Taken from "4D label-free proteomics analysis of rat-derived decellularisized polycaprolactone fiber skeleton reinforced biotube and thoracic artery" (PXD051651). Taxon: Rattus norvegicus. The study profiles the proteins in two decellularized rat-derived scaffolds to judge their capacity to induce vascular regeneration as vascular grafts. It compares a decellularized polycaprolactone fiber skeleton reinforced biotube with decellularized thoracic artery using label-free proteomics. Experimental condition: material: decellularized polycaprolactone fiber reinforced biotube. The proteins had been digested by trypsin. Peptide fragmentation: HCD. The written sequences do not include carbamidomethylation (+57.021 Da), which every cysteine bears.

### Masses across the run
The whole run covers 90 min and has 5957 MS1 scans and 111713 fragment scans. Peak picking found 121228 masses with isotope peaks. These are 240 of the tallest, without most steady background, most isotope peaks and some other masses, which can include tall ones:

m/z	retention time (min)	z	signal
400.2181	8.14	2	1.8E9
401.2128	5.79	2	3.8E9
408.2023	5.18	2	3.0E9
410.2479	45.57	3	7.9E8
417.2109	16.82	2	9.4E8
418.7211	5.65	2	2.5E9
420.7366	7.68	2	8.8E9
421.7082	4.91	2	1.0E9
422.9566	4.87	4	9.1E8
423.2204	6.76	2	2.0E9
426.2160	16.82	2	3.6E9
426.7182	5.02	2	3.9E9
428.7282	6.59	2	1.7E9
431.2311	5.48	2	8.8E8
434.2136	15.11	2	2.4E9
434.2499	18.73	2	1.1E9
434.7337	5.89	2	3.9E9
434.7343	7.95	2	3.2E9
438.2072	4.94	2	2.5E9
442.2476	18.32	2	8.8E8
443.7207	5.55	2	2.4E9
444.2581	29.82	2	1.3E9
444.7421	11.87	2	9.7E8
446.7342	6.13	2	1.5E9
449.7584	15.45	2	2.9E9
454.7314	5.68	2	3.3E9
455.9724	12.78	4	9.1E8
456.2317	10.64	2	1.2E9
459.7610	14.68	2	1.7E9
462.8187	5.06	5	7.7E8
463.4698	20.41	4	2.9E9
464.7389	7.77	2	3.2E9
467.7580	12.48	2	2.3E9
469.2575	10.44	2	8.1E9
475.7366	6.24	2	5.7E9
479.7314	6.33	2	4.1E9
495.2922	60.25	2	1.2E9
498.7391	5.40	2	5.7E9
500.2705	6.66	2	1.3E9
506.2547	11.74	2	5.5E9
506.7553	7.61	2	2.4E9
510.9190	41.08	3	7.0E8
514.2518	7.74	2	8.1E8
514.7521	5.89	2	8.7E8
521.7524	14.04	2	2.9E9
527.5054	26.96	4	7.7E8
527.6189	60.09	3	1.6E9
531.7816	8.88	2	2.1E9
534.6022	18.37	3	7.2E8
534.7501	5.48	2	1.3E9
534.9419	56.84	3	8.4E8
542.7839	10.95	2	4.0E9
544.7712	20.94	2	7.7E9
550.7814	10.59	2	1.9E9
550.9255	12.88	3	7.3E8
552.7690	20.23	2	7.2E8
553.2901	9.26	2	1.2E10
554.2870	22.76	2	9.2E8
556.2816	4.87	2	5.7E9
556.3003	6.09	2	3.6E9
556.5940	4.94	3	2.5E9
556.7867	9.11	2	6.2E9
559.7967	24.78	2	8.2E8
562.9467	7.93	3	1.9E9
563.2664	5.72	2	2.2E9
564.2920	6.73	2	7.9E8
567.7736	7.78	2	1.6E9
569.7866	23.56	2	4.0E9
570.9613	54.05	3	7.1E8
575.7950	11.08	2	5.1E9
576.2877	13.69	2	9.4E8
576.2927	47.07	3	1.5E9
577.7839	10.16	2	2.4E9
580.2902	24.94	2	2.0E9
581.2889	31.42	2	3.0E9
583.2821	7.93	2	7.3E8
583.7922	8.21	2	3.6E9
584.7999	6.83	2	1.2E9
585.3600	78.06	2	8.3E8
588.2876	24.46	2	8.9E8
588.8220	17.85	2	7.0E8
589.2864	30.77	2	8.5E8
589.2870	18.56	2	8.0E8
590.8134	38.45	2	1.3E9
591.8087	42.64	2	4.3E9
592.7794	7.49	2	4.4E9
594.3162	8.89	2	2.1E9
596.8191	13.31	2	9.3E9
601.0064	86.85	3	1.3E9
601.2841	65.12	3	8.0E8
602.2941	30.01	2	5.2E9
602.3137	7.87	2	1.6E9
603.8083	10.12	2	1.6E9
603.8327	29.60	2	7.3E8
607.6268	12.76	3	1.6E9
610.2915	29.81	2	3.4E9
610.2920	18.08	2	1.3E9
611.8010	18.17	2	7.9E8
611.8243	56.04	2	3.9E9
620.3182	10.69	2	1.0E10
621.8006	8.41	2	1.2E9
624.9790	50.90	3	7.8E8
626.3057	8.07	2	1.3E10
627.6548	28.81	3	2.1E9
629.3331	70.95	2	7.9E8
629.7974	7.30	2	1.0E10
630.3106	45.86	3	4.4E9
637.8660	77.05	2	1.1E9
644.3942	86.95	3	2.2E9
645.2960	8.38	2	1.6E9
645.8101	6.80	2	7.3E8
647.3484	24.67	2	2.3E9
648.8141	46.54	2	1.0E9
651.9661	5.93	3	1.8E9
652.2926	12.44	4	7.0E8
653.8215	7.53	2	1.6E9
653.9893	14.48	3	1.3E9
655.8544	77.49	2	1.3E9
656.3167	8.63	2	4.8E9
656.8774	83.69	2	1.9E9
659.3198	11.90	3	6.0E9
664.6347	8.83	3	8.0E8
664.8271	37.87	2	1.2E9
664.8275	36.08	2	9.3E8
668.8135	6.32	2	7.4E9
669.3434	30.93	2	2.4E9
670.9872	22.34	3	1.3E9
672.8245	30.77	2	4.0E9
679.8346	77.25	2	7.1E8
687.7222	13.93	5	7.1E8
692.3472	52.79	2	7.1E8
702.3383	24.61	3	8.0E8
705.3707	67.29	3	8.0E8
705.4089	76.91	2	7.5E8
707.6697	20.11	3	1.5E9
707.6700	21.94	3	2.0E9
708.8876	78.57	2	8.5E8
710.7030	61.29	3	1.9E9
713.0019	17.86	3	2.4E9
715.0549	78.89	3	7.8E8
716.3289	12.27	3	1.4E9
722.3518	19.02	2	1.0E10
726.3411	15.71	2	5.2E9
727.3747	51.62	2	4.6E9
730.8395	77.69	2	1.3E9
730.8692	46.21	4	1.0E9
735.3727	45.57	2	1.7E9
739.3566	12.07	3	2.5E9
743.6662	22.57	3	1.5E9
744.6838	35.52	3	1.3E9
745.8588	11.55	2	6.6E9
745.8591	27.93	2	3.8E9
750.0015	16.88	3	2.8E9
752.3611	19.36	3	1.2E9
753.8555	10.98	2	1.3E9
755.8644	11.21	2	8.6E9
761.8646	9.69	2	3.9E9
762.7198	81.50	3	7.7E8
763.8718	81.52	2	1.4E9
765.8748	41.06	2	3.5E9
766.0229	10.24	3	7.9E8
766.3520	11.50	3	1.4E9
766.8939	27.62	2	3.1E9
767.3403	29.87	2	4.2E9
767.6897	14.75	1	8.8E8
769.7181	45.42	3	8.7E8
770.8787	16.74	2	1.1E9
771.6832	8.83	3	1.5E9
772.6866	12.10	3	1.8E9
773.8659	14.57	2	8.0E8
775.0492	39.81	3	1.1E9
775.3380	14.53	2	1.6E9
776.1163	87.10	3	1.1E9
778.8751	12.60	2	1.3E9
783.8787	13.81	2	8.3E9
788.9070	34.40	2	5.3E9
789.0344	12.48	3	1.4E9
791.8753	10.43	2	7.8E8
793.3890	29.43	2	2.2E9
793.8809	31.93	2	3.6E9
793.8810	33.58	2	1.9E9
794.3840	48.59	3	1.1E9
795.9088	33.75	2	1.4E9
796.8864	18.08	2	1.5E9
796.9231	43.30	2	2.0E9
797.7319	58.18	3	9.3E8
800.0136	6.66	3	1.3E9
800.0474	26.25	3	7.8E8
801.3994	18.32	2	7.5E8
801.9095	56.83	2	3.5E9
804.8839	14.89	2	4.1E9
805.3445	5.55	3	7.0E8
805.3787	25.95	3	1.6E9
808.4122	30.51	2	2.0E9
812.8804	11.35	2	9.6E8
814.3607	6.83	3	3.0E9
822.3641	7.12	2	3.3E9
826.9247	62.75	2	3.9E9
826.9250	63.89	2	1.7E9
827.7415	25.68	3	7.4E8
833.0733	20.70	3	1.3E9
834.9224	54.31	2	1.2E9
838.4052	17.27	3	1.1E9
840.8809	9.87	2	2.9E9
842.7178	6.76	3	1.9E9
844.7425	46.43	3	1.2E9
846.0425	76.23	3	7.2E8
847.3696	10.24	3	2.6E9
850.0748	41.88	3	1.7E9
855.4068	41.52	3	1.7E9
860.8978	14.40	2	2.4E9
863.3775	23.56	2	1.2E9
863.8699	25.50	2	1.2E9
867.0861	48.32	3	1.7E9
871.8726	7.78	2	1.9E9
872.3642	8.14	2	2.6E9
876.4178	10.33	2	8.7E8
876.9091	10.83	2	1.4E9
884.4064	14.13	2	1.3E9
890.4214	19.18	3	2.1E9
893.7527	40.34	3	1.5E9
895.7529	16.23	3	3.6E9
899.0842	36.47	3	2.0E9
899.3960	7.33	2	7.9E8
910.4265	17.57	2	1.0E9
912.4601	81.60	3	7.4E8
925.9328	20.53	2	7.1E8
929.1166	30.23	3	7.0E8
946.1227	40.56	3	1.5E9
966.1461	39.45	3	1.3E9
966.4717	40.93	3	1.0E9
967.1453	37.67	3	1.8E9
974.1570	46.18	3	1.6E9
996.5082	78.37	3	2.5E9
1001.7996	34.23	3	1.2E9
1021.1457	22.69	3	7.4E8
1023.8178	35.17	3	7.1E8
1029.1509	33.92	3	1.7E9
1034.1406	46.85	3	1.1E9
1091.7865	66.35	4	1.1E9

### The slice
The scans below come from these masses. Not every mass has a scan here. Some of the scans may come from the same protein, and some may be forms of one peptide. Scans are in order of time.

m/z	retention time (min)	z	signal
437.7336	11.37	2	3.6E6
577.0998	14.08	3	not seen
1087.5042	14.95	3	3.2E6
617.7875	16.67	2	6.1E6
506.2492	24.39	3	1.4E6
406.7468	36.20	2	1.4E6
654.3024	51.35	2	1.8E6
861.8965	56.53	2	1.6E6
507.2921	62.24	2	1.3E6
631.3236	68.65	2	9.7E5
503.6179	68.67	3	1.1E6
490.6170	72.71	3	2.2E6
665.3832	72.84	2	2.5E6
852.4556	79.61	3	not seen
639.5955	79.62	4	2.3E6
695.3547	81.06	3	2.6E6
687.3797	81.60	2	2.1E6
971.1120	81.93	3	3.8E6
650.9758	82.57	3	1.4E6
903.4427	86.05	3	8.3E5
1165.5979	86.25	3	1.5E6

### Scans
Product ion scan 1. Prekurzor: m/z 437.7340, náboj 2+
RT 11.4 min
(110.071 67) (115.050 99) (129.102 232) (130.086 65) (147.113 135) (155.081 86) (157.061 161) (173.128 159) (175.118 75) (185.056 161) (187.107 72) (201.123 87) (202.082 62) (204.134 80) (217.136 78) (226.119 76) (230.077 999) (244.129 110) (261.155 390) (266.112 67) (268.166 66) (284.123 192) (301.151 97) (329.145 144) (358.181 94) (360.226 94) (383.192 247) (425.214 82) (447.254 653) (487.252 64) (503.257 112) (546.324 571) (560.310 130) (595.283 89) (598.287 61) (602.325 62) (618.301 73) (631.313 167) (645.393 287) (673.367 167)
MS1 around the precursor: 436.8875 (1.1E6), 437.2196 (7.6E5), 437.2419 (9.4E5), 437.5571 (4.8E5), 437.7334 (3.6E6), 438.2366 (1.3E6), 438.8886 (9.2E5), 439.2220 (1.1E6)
Leading candidate: NN(deam)VVSVNK (uncertain, 50%); N(deam)NVVSVNK (uncertain, 45%)
The site of the modification is ambiguous.
Peak identities for the first candidate:
ion	m/z
b2	230.077
y4	447.254
y5	546.324
y2	261.155
y6	645.393
y1-H2O	129.102
b3	329.145
y1	147.113
y2-NH3	244.129
a3	301.151
y3	360.226
internal VS	187.107
y1-NH3	130.086
a2	202.082

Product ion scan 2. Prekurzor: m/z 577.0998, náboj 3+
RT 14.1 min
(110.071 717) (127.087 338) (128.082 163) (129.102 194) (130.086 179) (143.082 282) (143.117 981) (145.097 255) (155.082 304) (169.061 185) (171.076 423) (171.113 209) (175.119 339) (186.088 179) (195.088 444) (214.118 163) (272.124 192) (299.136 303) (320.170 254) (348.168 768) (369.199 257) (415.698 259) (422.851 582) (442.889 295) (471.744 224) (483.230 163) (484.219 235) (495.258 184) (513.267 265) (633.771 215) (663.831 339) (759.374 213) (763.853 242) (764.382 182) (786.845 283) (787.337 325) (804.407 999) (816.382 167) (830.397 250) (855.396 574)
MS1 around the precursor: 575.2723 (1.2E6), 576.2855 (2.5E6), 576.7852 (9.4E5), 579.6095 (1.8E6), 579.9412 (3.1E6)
Leading candidate: unidentified

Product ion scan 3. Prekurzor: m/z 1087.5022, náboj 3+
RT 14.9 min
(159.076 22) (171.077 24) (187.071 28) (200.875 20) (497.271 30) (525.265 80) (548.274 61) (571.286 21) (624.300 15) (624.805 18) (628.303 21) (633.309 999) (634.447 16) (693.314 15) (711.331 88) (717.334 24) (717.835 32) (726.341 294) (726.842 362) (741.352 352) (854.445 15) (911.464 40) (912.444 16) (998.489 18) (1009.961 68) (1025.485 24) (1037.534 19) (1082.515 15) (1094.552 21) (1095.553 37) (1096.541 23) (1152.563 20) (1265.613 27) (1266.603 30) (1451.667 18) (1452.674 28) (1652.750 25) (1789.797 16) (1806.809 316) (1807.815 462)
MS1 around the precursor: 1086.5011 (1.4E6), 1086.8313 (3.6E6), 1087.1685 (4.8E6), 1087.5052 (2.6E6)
Leading candidate: none found

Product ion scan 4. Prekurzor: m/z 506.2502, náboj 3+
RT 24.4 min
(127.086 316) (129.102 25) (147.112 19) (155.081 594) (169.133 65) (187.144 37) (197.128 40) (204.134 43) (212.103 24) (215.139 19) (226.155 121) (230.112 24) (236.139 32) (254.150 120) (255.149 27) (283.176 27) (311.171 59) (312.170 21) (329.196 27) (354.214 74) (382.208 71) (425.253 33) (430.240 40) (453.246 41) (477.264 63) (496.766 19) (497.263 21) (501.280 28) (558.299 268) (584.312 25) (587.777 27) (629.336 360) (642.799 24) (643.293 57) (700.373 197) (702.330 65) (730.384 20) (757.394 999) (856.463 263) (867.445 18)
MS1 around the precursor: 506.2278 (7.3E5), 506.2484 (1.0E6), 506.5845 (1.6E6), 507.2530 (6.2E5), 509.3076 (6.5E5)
Leading candidate: ITQFCHHFLEGK (probable, 90%)
Peak identities:
ion	m/z
y11²⁺	702.330
y10-NH3²⁺	643.293
y2	204.134
b2-H2O	197.128
a2	187.144
y9²⁺	587.777
y1-H2O	129.102
y10-H2O²⁺	642.799
y6	730.384
y1	147.112
b2	215.139
y7	867.445

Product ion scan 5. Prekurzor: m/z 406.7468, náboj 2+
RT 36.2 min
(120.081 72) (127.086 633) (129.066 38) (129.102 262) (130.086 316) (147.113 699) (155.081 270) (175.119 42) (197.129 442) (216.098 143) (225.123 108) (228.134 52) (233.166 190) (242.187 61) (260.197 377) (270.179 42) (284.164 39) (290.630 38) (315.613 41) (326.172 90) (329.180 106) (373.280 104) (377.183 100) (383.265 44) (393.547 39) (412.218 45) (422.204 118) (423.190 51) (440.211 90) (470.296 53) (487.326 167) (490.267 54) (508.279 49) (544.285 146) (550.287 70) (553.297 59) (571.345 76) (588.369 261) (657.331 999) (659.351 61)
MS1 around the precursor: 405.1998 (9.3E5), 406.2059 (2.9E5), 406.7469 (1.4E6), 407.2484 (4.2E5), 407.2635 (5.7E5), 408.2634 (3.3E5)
Leading candidate: E(-h2o)LTNILK (probable, 85%); none of these (outside chance, 15%)
Peak identities:
ion	m/z
y1	147.113
a2	197.129
y2	260.197
y1-NH3	130.086
y1-H2O	129.102
y5	588.369
y4	487.326
internal TN	216.098
b4-H2O	422.204
b2	225.123
internal LTN	329.180
y3	373.280
b4	440.211
b3	326.172
y5-NH3	571.345
y2-H2O	242.187
b5	553.297
y4-NH3	470.296
internal NI	228.134
b4-NH3	423.190
a4	412.218

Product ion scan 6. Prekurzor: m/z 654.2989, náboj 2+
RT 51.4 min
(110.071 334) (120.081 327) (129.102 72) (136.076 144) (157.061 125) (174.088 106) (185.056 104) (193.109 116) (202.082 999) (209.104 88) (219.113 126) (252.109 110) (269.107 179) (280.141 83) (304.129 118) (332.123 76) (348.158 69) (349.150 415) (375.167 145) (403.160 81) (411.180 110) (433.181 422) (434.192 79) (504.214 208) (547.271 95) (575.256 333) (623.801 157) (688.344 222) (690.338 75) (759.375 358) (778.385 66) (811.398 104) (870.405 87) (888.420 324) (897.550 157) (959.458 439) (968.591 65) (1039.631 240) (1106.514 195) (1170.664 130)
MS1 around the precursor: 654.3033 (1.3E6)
Leading candidate: SNFAEALAAHNY (probable, 90%)
Peak identities:
ion	m/z
b2	202.082
y9	959.458
y3	433.181
b3	349.150
y7	759.375
H immonium	110.071
y5	575.256
F immonium	120.081
y8	888.420
y6	688.344
y4	504.214
y10	1106.514
Y immonium	136.076
internal FA	219.113
internal HN	252.109
a2	174.088
b2-NH3	185.056
internal AH	209.104
y8-H2O	870.405
internal AAH	280.141
b4-NH3	403.160
b3-NH3	332.123

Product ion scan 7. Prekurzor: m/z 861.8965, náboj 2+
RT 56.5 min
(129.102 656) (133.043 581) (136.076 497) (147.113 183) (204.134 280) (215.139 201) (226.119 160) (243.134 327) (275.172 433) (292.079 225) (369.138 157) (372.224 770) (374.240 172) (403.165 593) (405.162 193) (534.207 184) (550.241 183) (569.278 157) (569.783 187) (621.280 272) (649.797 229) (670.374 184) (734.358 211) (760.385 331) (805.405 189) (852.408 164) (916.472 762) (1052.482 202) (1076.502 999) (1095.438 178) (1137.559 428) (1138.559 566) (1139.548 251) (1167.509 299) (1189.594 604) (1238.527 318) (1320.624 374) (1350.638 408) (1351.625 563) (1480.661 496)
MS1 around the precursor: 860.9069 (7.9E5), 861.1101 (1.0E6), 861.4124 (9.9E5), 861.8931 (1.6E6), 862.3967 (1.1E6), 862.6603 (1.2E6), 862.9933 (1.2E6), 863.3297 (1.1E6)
Leading candidate: IECMLCGVQEEVAGK (secure, 99%)
Peak identities:
ion	m/z
y10	1076.502
y9	916.472
y1-H2O	129.102
y11	1189.594
b3	403.165
C(cam) immonium	133.043
y13	1480.661
y3	275.172
y12	1320.624
y7	760.385
b2	243.134
y2	204.134
internal CM	292.079
a2	215.139
internal CML	405.162
b4	534.207
y1	147.113
y4	374.240

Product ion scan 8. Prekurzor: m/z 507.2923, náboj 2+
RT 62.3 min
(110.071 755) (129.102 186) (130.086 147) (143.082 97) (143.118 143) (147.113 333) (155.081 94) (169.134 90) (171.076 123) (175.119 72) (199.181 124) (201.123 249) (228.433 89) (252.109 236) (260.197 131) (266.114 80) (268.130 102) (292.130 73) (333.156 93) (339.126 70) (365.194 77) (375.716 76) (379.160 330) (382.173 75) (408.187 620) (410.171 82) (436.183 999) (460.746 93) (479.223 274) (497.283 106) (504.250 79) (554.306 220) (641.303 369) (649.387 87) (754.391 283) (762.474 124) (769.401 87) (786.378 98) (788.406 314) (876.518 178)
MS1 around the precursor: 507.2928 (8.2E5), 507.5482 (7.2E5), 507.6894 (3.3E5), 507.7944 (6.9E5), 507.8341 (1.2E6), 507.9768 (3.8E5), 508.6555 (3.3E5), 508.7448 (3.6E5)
Leading candidate: HNIFEILK (secure, 99%)
Peak identities:
ion	m/z
H immonium	110.071
b5	641.303
y1	147.113
b6	754.391
b2	252.109
y1-H2O	129.102
y7	876.518
y1-NH3	130.086
y2	260.197
y6	762.474
y5	649.387
b3	365.194

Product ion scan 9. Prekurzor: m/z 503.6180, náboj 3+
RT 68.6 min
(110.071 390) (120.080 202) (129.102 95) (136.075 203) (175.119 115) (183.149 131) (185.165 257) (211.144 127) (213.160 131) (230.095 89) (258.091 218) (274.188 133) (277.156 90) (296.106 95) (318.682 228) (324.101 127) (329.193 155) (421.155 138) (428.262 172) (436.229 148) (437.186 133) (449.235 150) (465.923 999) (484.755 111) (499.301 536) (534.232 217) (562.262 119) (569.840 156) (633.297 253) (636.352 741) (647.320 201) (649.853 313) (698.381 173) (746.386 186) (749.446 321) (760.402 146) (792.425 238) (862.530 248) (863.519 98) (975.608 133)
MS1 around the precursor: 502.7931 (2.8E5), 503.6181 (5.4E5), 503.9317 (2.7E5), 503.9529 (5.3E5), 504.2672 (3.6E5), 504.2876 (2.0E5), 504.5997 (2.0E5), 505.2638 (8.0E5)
Leading candidate: LPCYLIIHAVGPR (secure, 99%)
Peak identities:
ion	m/z
y12³⁺	465.923
y6	636.352
y5	499.301
H immonium	110.071
y7	749.446
y11²⁺	649.853
y8	862.530
y6²⁺	318.682
internal PC	258.091
b4	534.232
Y immonium	136.075
b5	647.320
y12²⁺	698.381
y4	428.262
y10²⁺	569.840
y3	329.193
b6	760.402
internal PCY	421.155
y9	975.608
internal CYL	437.186
a2	183.149
b2	211.144
internal CY	324.101
y1	175.119
internal CY-CO	296.106
internal YL	277.156
internal PC-CO	230.095
Another precursor seems to contribute: RFEEALQSIFNR/3 at m/z 503.93, with y3 436.229, b4 562.262, b5 633.297, b6 746.386

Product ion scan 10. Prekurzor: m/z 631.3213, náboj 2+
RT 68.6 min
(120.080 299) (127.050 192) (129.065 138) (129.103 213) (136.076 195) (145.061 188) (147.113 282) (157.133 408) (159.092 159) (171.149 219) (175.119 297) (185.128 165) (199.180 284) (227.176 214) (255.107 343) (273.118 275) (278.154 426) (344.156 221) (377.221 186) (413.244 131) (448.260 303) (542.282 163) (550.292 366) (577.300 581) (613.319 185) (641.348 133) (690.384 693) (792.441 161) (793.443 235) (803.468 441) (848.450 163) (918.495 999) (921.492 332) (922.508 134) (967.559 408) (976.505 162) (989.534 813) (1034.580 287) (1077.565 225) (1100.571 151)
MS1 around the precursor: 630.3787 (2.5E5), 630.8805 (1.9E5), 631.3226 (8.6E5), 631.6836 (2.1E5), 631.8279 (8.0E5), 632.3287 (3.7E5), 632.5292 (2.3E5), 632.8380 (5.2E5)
Leading candidate: GSQADLIEAVMK (probable, 90%)
Peak identities:
ion	m/z
y8	918.495
y9	989.534
y6	690.384
y5	577.300
y7	803.468
y2	278.154
y10-H2O²⁺	550.292
b3-H2O	255.107
y4	448.260
internal LI-CO	199.180
y1	147.113
b3	273.118
b4	344.156
internal LI	227.176
y1-H2O	129.103
b2-H2O	127.050
b2	145.061
y3	377.221
y10-NH3	1100.571

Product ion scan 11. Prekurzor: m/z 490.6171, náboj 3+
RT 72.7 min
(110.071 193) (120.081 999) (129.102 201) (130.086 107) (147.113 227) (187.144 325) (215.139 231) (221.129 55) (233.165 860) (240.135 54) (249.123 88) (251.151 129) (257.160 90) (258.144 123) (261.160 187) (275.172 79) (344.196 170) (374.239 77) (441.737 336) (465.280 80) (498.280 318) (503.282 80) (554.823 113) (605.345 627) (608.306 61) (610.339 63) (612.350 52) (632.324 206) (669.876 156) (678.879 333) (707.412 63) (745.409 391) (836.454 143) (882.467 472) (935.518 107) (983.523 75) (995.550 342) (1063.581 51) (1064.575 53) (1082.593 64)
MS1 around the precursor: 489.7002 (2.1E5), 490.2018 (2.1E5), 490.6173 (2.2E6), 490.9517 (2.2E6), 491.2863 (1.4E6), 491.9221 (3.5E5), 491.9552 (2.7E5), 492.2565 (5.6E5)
Leading candidate: LFTILHLEEVQK (secure, 99%)
Peak identities:
ion	m/z
F immonium	120.081
a2	233.165
y10²⁺	605.345
y7	882.467
y6	745.409
y8	995.550
y7²⁺	441.737
y11²⁺	678.879
internal TI-CO	187.144
y8²⁺	498.280
internal TI	215.139
y1	147.113
y5	632.324
y1-H2O	129.102
H immonium	110.071
b2	261.160
b3-H2O	344.196
y11-H2O²⁺	669.876
internal LH	251.151
y2-NH3	258.144
y9²⁺	554.823
y1-NH3	130.086
y2-H2O	257.160
internal FT	249.123
internal TILH	465.280
y4	503.282
y2	275.172
y3	374.239
internal FT-CO	221.129

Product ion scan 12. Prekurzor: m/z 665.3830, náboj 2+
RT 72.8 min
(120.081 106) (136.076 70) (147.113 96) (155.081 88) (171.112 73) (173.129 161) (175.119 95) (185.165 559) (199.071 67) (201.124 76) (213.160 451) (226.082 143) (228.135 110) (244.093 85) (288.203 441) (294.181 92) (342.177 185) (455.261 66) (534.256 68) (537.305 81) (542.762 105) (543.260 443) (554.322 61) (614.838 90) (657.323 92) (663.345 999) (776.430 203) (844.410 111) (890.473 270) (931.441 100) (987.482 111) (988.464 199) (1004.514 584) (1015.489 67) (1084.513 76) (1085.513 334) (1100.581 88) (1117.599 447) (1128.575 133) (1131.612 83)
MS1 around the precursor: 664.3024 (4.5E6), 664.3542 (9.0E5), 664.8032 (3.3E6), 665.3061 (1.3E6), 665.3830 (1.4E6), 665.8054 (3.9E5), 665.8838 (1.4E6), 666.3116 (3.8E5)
Leading candidate: LVINNLPYDIR (secure, 99%)
Peak identities:
ion	m/z
y5	663.345
y8	1004.514
a2	185.165
b2	213.160
y9	1117.599
y2	288.203
y7	890.473
y6	776.430
internal INN	342.177
y8-NH3	987.482
internal IN	228.135
y1	175.119
y9-NH3	1100.581
b5-NH3	537.305
Y immonium	136.076
internal INNL	455.261

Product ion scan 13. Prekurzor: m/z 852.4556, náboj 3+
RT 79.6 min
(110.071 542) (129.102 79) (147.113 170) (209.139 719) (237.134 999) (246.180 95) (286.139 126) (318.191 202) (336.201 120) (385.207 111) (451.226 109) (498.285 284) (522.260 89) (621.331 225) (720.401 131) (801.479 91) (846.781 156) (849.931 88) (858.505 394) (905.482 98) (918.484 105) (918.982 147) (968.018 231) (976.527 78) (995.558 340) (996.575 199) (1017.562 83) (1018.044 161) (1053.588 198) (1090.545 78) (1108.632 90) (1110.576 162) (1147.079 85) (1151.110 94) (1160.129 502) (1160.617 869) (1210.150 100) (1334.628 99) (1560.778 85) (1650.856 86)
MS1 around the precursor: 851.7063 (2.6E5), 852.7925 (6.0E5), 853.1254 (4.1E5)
Leading candidate: HVVDAVVNAANEDLLHGGGLAGSLVK (secure, 99%)
Peak identities:
ion	m/z
b2	237.134
a2	209.139
H immonium	110.071
y24²⁺	1160.129
y10	858.505
y11	995.558
y11²⁺	498.285
y20²⁺	968.018
b6	621.331
b3-H2O	318.191
y1	147.113
y23²⁺	1110.576
p-NH3³⁺	846.781
y19²⁺ M+1	918.982
b7	720.401
internal VDA	286.139
b3	336.201
internal VVDA	385.207
b4	451.226
y19²⁺	918.484
b13	1334.628
b9	905.482
y2	246.180
y24-H2O²⁺	1151.110
y9	801.479
y12	1108.632
b5	522.260
y17	1650.856
b24-NH3²⁺	1147.079
b15	1560.778
y21²⁺	1017.562
y1-H2O	129.102
b10	976.527
b11	1090.545

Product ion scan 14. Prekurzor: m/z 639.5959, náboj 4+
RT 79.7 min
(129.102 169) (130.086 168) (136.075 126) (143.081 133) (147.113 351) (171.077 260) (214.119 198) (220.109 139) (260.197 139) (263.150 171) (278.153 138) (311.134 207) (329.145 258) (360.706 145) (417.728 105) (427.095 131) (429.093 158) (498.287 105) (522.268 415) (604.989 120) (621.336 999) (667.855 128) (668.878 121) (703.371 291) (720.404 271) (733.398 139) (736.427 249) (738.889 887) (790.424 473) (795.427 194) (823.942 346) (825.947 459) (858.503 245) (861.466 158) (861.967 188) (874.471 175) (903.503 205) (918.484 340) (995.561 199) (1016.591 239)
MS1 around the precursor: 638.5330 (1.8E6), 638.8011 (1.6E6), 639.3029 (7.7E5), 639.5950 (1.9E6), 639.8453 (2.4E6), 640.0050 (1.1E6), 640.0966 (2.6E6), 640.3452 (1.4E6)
Same neutral mass as scan 13, at another charge and at about the same time. Shared peaks include that scan's b5, b6, b7, y1, y10, y11, y11²⁺ and y19²⁺.
Leading candidate: HVVDAVVNAANEDLLHGGGLAGSLVK (probable, 90%)
Peak identities:
ion	m/z
b6	621.336
y16²⁺	790.424
y17²⁺	825.947
b5	522.268
y1	147.113
y19²⁺	918.484
b7	720.404
y10	858.503
y11	995.561
internal VN	214.119
y18²⁺ M+1	861.967
y1-H2O	129.102
y1-NH3	130.086
y18²⁺	861.466
b7²⁺	360.706
y15²⁺	733.398
internal AA	143.081
y14²⁺	668.878
y11²⁺	498.287
b8²⁺	417.728

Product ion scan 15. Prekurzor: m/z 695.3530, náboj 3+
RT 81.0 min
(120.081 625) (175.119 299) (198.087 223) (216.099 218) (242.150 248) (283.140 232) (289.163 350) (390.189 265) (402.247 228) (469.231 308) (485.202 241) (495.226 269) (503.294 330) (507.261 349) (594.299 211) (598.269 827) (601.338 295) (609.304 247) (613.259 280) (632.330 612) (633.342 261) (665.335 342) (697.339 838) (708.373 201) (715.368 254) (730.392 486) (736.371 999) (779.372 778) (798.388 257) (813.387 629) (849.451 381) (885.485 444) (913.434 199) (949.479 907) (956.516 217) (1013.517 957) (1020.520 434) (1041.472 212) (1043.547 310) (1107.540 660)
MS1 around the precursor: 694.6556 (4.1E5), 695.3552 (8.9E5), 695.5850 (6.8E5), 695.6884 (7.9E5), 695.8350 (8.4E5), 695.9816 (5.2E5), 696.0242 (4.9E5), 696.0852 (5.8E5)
Leading candidate: FSM(ox)LVAAIQSAGLM(ox)ETLNR (secure, 99%)
Peak identities:
ion	m/z
b7	736.371
y8	949.479
y6	779.372
y10	1107.540
F immonium	120.081
y8-CH4SO	885.485
y9	1020.520
b8	849.451
y2	289.163
b6	665.335
y4	503.294
y10-CH4SO	1043.547
y1	175.119
b6-CH4SO	601.338
b4	495.226
y6²⁺	390.189
internal IQ	242.150
y11-H2O²⁺	609.304
y3	402.247
internal QS-H2O	198.087
internal QS	216.099
y9-CH4SO	956.516
b5	594.299
a7	708.373

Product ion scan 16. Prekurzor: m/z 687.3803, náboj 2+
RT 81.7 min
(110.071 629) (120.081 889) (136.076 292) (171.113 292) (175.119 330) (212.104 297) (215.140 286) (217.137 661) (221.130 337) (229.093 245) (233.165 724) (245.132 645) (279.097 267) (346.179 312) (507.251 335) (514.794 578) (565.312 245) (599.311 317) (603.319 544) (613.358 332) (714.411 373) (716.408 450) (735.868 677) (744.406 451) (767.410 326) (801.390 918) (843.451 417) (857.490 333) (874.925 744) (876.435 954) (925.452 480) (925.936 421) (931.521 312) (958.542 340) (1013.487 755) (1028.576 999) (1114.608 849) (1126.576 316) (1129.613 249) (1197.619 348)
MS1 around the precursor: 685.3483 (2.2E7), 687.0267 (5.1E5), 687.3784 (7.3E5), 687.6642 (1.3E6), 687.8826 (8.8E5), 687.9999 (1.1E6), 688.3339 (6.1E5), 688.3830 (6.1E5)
Leading candidate: MLTPGIELSVWK (probable, 90%)
Peak identities:
ion	m/z
y9	1028.576
a2	217.137
b2	245.132
y9²⁺	514.794
y6-NH3	744.406
y7-NH3	857.490
y8	931.521
b3	346.179
y10	1129.613
y10²⁺	565.312

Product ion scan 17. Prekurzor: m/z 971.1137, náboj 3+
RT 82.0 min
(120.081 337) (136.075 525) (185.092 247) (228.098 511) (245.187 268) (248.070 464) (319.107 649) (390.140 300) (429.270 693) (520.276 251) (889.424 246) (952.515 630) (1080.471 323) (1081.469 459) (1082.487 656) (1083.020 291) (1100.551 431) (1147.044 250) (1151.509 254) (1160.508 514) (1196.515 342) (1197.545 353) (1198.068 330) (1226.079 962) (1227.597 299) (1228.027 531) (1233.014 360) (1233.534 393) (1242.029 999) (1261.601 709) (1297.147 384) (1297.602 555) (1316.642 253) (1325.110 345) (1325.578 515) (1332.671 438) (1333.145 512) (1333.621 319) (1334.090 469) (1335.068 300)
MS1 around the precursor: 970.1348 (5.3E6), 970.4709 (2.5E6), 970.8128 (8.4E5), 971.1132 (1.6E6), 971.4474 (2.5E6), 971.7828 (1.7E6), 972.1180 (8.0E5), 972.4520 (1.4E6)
Leading candidate: unidentified

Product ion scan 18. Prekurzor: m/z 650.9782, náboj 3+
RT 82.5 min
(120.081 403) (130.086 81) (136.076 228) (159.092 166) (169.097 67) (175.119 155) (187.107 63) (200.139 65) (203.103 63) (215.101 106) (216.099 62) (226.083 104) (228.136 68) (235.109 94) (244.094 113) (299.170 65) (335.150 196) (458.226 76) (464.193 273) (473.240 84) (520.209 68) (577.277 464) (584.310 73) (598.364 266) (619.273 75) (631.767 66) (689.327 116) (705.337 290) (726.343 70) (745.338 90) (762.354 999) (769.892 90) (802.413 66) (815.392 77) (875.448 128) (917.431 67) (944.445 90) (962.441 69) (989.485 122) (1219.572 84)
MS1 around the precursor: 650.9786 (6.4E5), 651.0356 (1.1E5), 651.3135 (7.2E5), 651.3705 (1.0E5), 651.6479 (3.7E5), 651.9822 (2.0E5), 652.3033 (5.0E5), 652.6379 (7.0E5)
Leading candidate: VDFEQLTENLGQLECR (secure, 99%)
Peak identities:
ion	m/z
y6	762.354
y4	577.277
F immonium	120.081
y5	705.337
y3	464.193
y2	335.150
y1	175.119
y7	875.448
y8	989.485
internal EN	244.094
b2	215.101
internal EN-H2O	226.083
y6-NH3	745.338
b8-H2O	944.445
y10	1219.572
b7-H2O	815.392
internal LTEN	458.226
b5	619.273
b8	962.441
internal NL	228.136
y15-H2O²⁺	917.431
internal NL-CO	200.139
internal LGQ	299.170
a2	187.107
internal EN-CO	216.099

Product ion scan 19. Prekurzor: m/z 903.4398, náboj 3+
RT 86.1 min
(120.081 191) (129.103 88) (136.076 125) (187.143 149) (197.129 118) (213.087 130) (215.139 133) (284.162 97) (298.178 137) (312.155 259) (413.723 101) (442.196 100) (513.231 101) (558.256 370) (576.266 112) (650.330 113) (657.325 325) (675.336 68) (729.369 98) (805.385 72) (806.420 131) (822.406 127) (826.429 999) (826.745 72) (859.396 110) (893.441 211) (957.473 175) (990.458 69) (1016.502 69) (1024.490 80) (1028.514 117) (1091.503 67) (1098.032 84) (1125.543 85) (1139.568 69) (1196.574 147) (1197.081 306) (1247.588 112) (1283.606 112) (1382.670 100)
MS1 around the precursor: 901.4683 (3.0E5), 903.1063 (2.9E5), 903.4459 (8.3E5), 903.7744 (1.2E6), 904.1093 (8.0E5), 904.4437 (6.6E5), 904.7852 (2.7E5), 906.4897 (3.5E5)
Leading candidate: (+26)-EGVYTVFAPTNEAFQAMPPEELNK (uncertain, 40%); none of these (uncertain, 60%)
Peak identities:
ion	m/z
y7	826.429
b5-H2O	558.256
b6-H2O	657.325
b3	312.155
b8	893.441
F immonium	120.081
y8	957.473
b2	213.087
b7	822.406
Y immonium	136.076
y9	1028.514
b5	576.266
y7²⁺	413.723
internal PTNEA	513.231
internal PTNE	442.196
y6	729.369
a3	284.162
y1-H2O	129.103
b6	675.336

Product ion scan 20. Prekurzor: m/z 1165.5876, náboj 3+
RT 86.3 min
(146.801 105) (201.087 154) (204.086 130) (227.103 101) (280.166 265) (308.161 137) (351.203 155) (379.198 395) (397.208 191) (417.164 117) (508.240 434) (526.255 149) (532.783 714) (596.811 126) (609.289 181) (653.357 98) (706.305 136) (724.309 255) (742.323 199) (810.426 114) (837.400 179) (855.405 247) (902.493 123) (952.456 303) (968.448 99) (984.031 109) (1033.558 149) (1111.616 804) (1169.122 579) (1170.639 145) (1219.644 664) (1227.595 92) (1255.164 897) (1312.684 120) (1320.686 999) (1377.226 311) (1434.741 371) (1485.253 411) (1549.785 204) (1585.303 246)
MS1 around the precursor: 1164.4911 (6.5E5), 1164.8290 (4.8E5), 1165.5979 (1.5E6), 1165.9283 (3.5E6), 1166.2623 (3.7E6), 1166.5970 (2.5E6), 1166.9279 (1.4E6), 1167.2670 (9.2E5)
Leading candidate: EPVAETDIMATN(deam)GVVYAINTVLQPPANRPQER (secure, 99%)
Peak identities:
ion	m/z
y24²⁺	1320.686
y23²⁺	1255.164
y20²⁺	1111.616
y9²⁺	532.783
y22²⁺	1219.644
y21²⁺	1169.122
b5-H2O	508.240
y27²⁺	1485.253
b4-H2O	379.198
y26²⁺	1434.741
y25²⁺	1377.226
b7-H2O	724.309
b8	855.405
y29²⁺	1585.303
y28²⁺	1549.785
b7	742.323
b4	397.208
b6-H2O	609.289
b8-H2O	837.400
internal AE	201.087
b5	526.255
y18²⁺	1033.558
b3-H2O	308.161
y10²⁺	596.811
y16²⁺	902.493
internal AETD	417.164
y14²⁺	810.426
y17²⁺	984.031
b2	227.103
b9-H2O	968.448
y11²⁺	653.357

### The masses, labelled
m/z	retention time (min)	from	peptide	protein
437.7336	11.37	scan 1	NN(deam)VVSVNK (site uncertain)	Tgfbi
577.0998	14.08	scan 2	unknown	-
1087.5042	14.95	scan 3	unknown	-
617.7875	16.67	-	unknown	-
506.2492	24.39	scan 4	ITQFCHHFLEGK	P4hb
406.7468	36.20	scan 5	E(-h2o)LTNILK	Tgfbi
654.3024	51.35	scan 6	SNFAEALAAHNY	P4hb
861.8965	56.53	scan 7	IECMLCGVQEEVAGK	Parp9
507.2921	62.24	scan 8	HNIFEILK	Parp9
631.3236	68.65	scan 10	GSQADLIEAVMK	Parp9
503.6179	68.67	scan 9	LPCYLIIHAVGPR	Parp9
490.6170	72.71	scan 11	LFTILHLEEVQK	Mcub
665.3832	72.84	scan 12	LVINNLPYDIR	Mcub
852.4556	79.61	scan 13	HVVDAVVNAANEDLLHGGGLAGSLVK	Parp9
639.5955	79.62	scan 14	HVVDAVVNAANEDLLHGGGLAGSLVK	Parp9
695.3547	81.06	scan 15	FSM(ox)LVAAIQSAGLM(ox)ETLNR	Tgfbi
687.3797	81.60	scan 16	MLTPGIELSVWK	Parp9
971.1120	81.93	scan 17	unknown	-
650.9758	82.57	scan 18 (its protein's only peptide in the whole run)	VDFEQLTENLGQLECR	Fhod1 (rests on one peptide)
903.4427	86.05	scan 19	(+26)-EGVYTVFAPTNEAFQAMPPEELNK (only a guess)	Tgfbi, if the peptide is right
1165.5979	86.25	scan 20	EPVAETDIMATN(deam)GVVYAINTVLQPPANRPQER	Tgfbi

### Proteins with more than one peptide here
- Scans 1, 5, 15 and 20: 4 peptides of Transforming growth factor-beta-induced protein ig-h3 (Tgfbi, D4A8G5). These scans cover residues 515-533, 564-570 and 603-642 of its 685 residues. Scan 19 may belong here too.
- Scans 4 and 6: 2 peptides of Protein disulfide-isomerase (P4hb, P04785). These scans cover residues 34-45 and 341-352 of its 509 residues.
- Scans 7, 8, 9, 10, 13, 14 and 16: 6 peptides of Poly (ADP-ribose) polymerase family, member 9 (Parp9, A0A8I6AD67). These scans cover residues 133-140, 179-190, 196-221, 254-266 and 660-686 of its 930 residues.
- Scans 11 and 12: 2 peptides of Calcium uniporter protein (Mcub, A6HVQ8). These scans cover residues 135-145 and 170-181 of its 335 residues.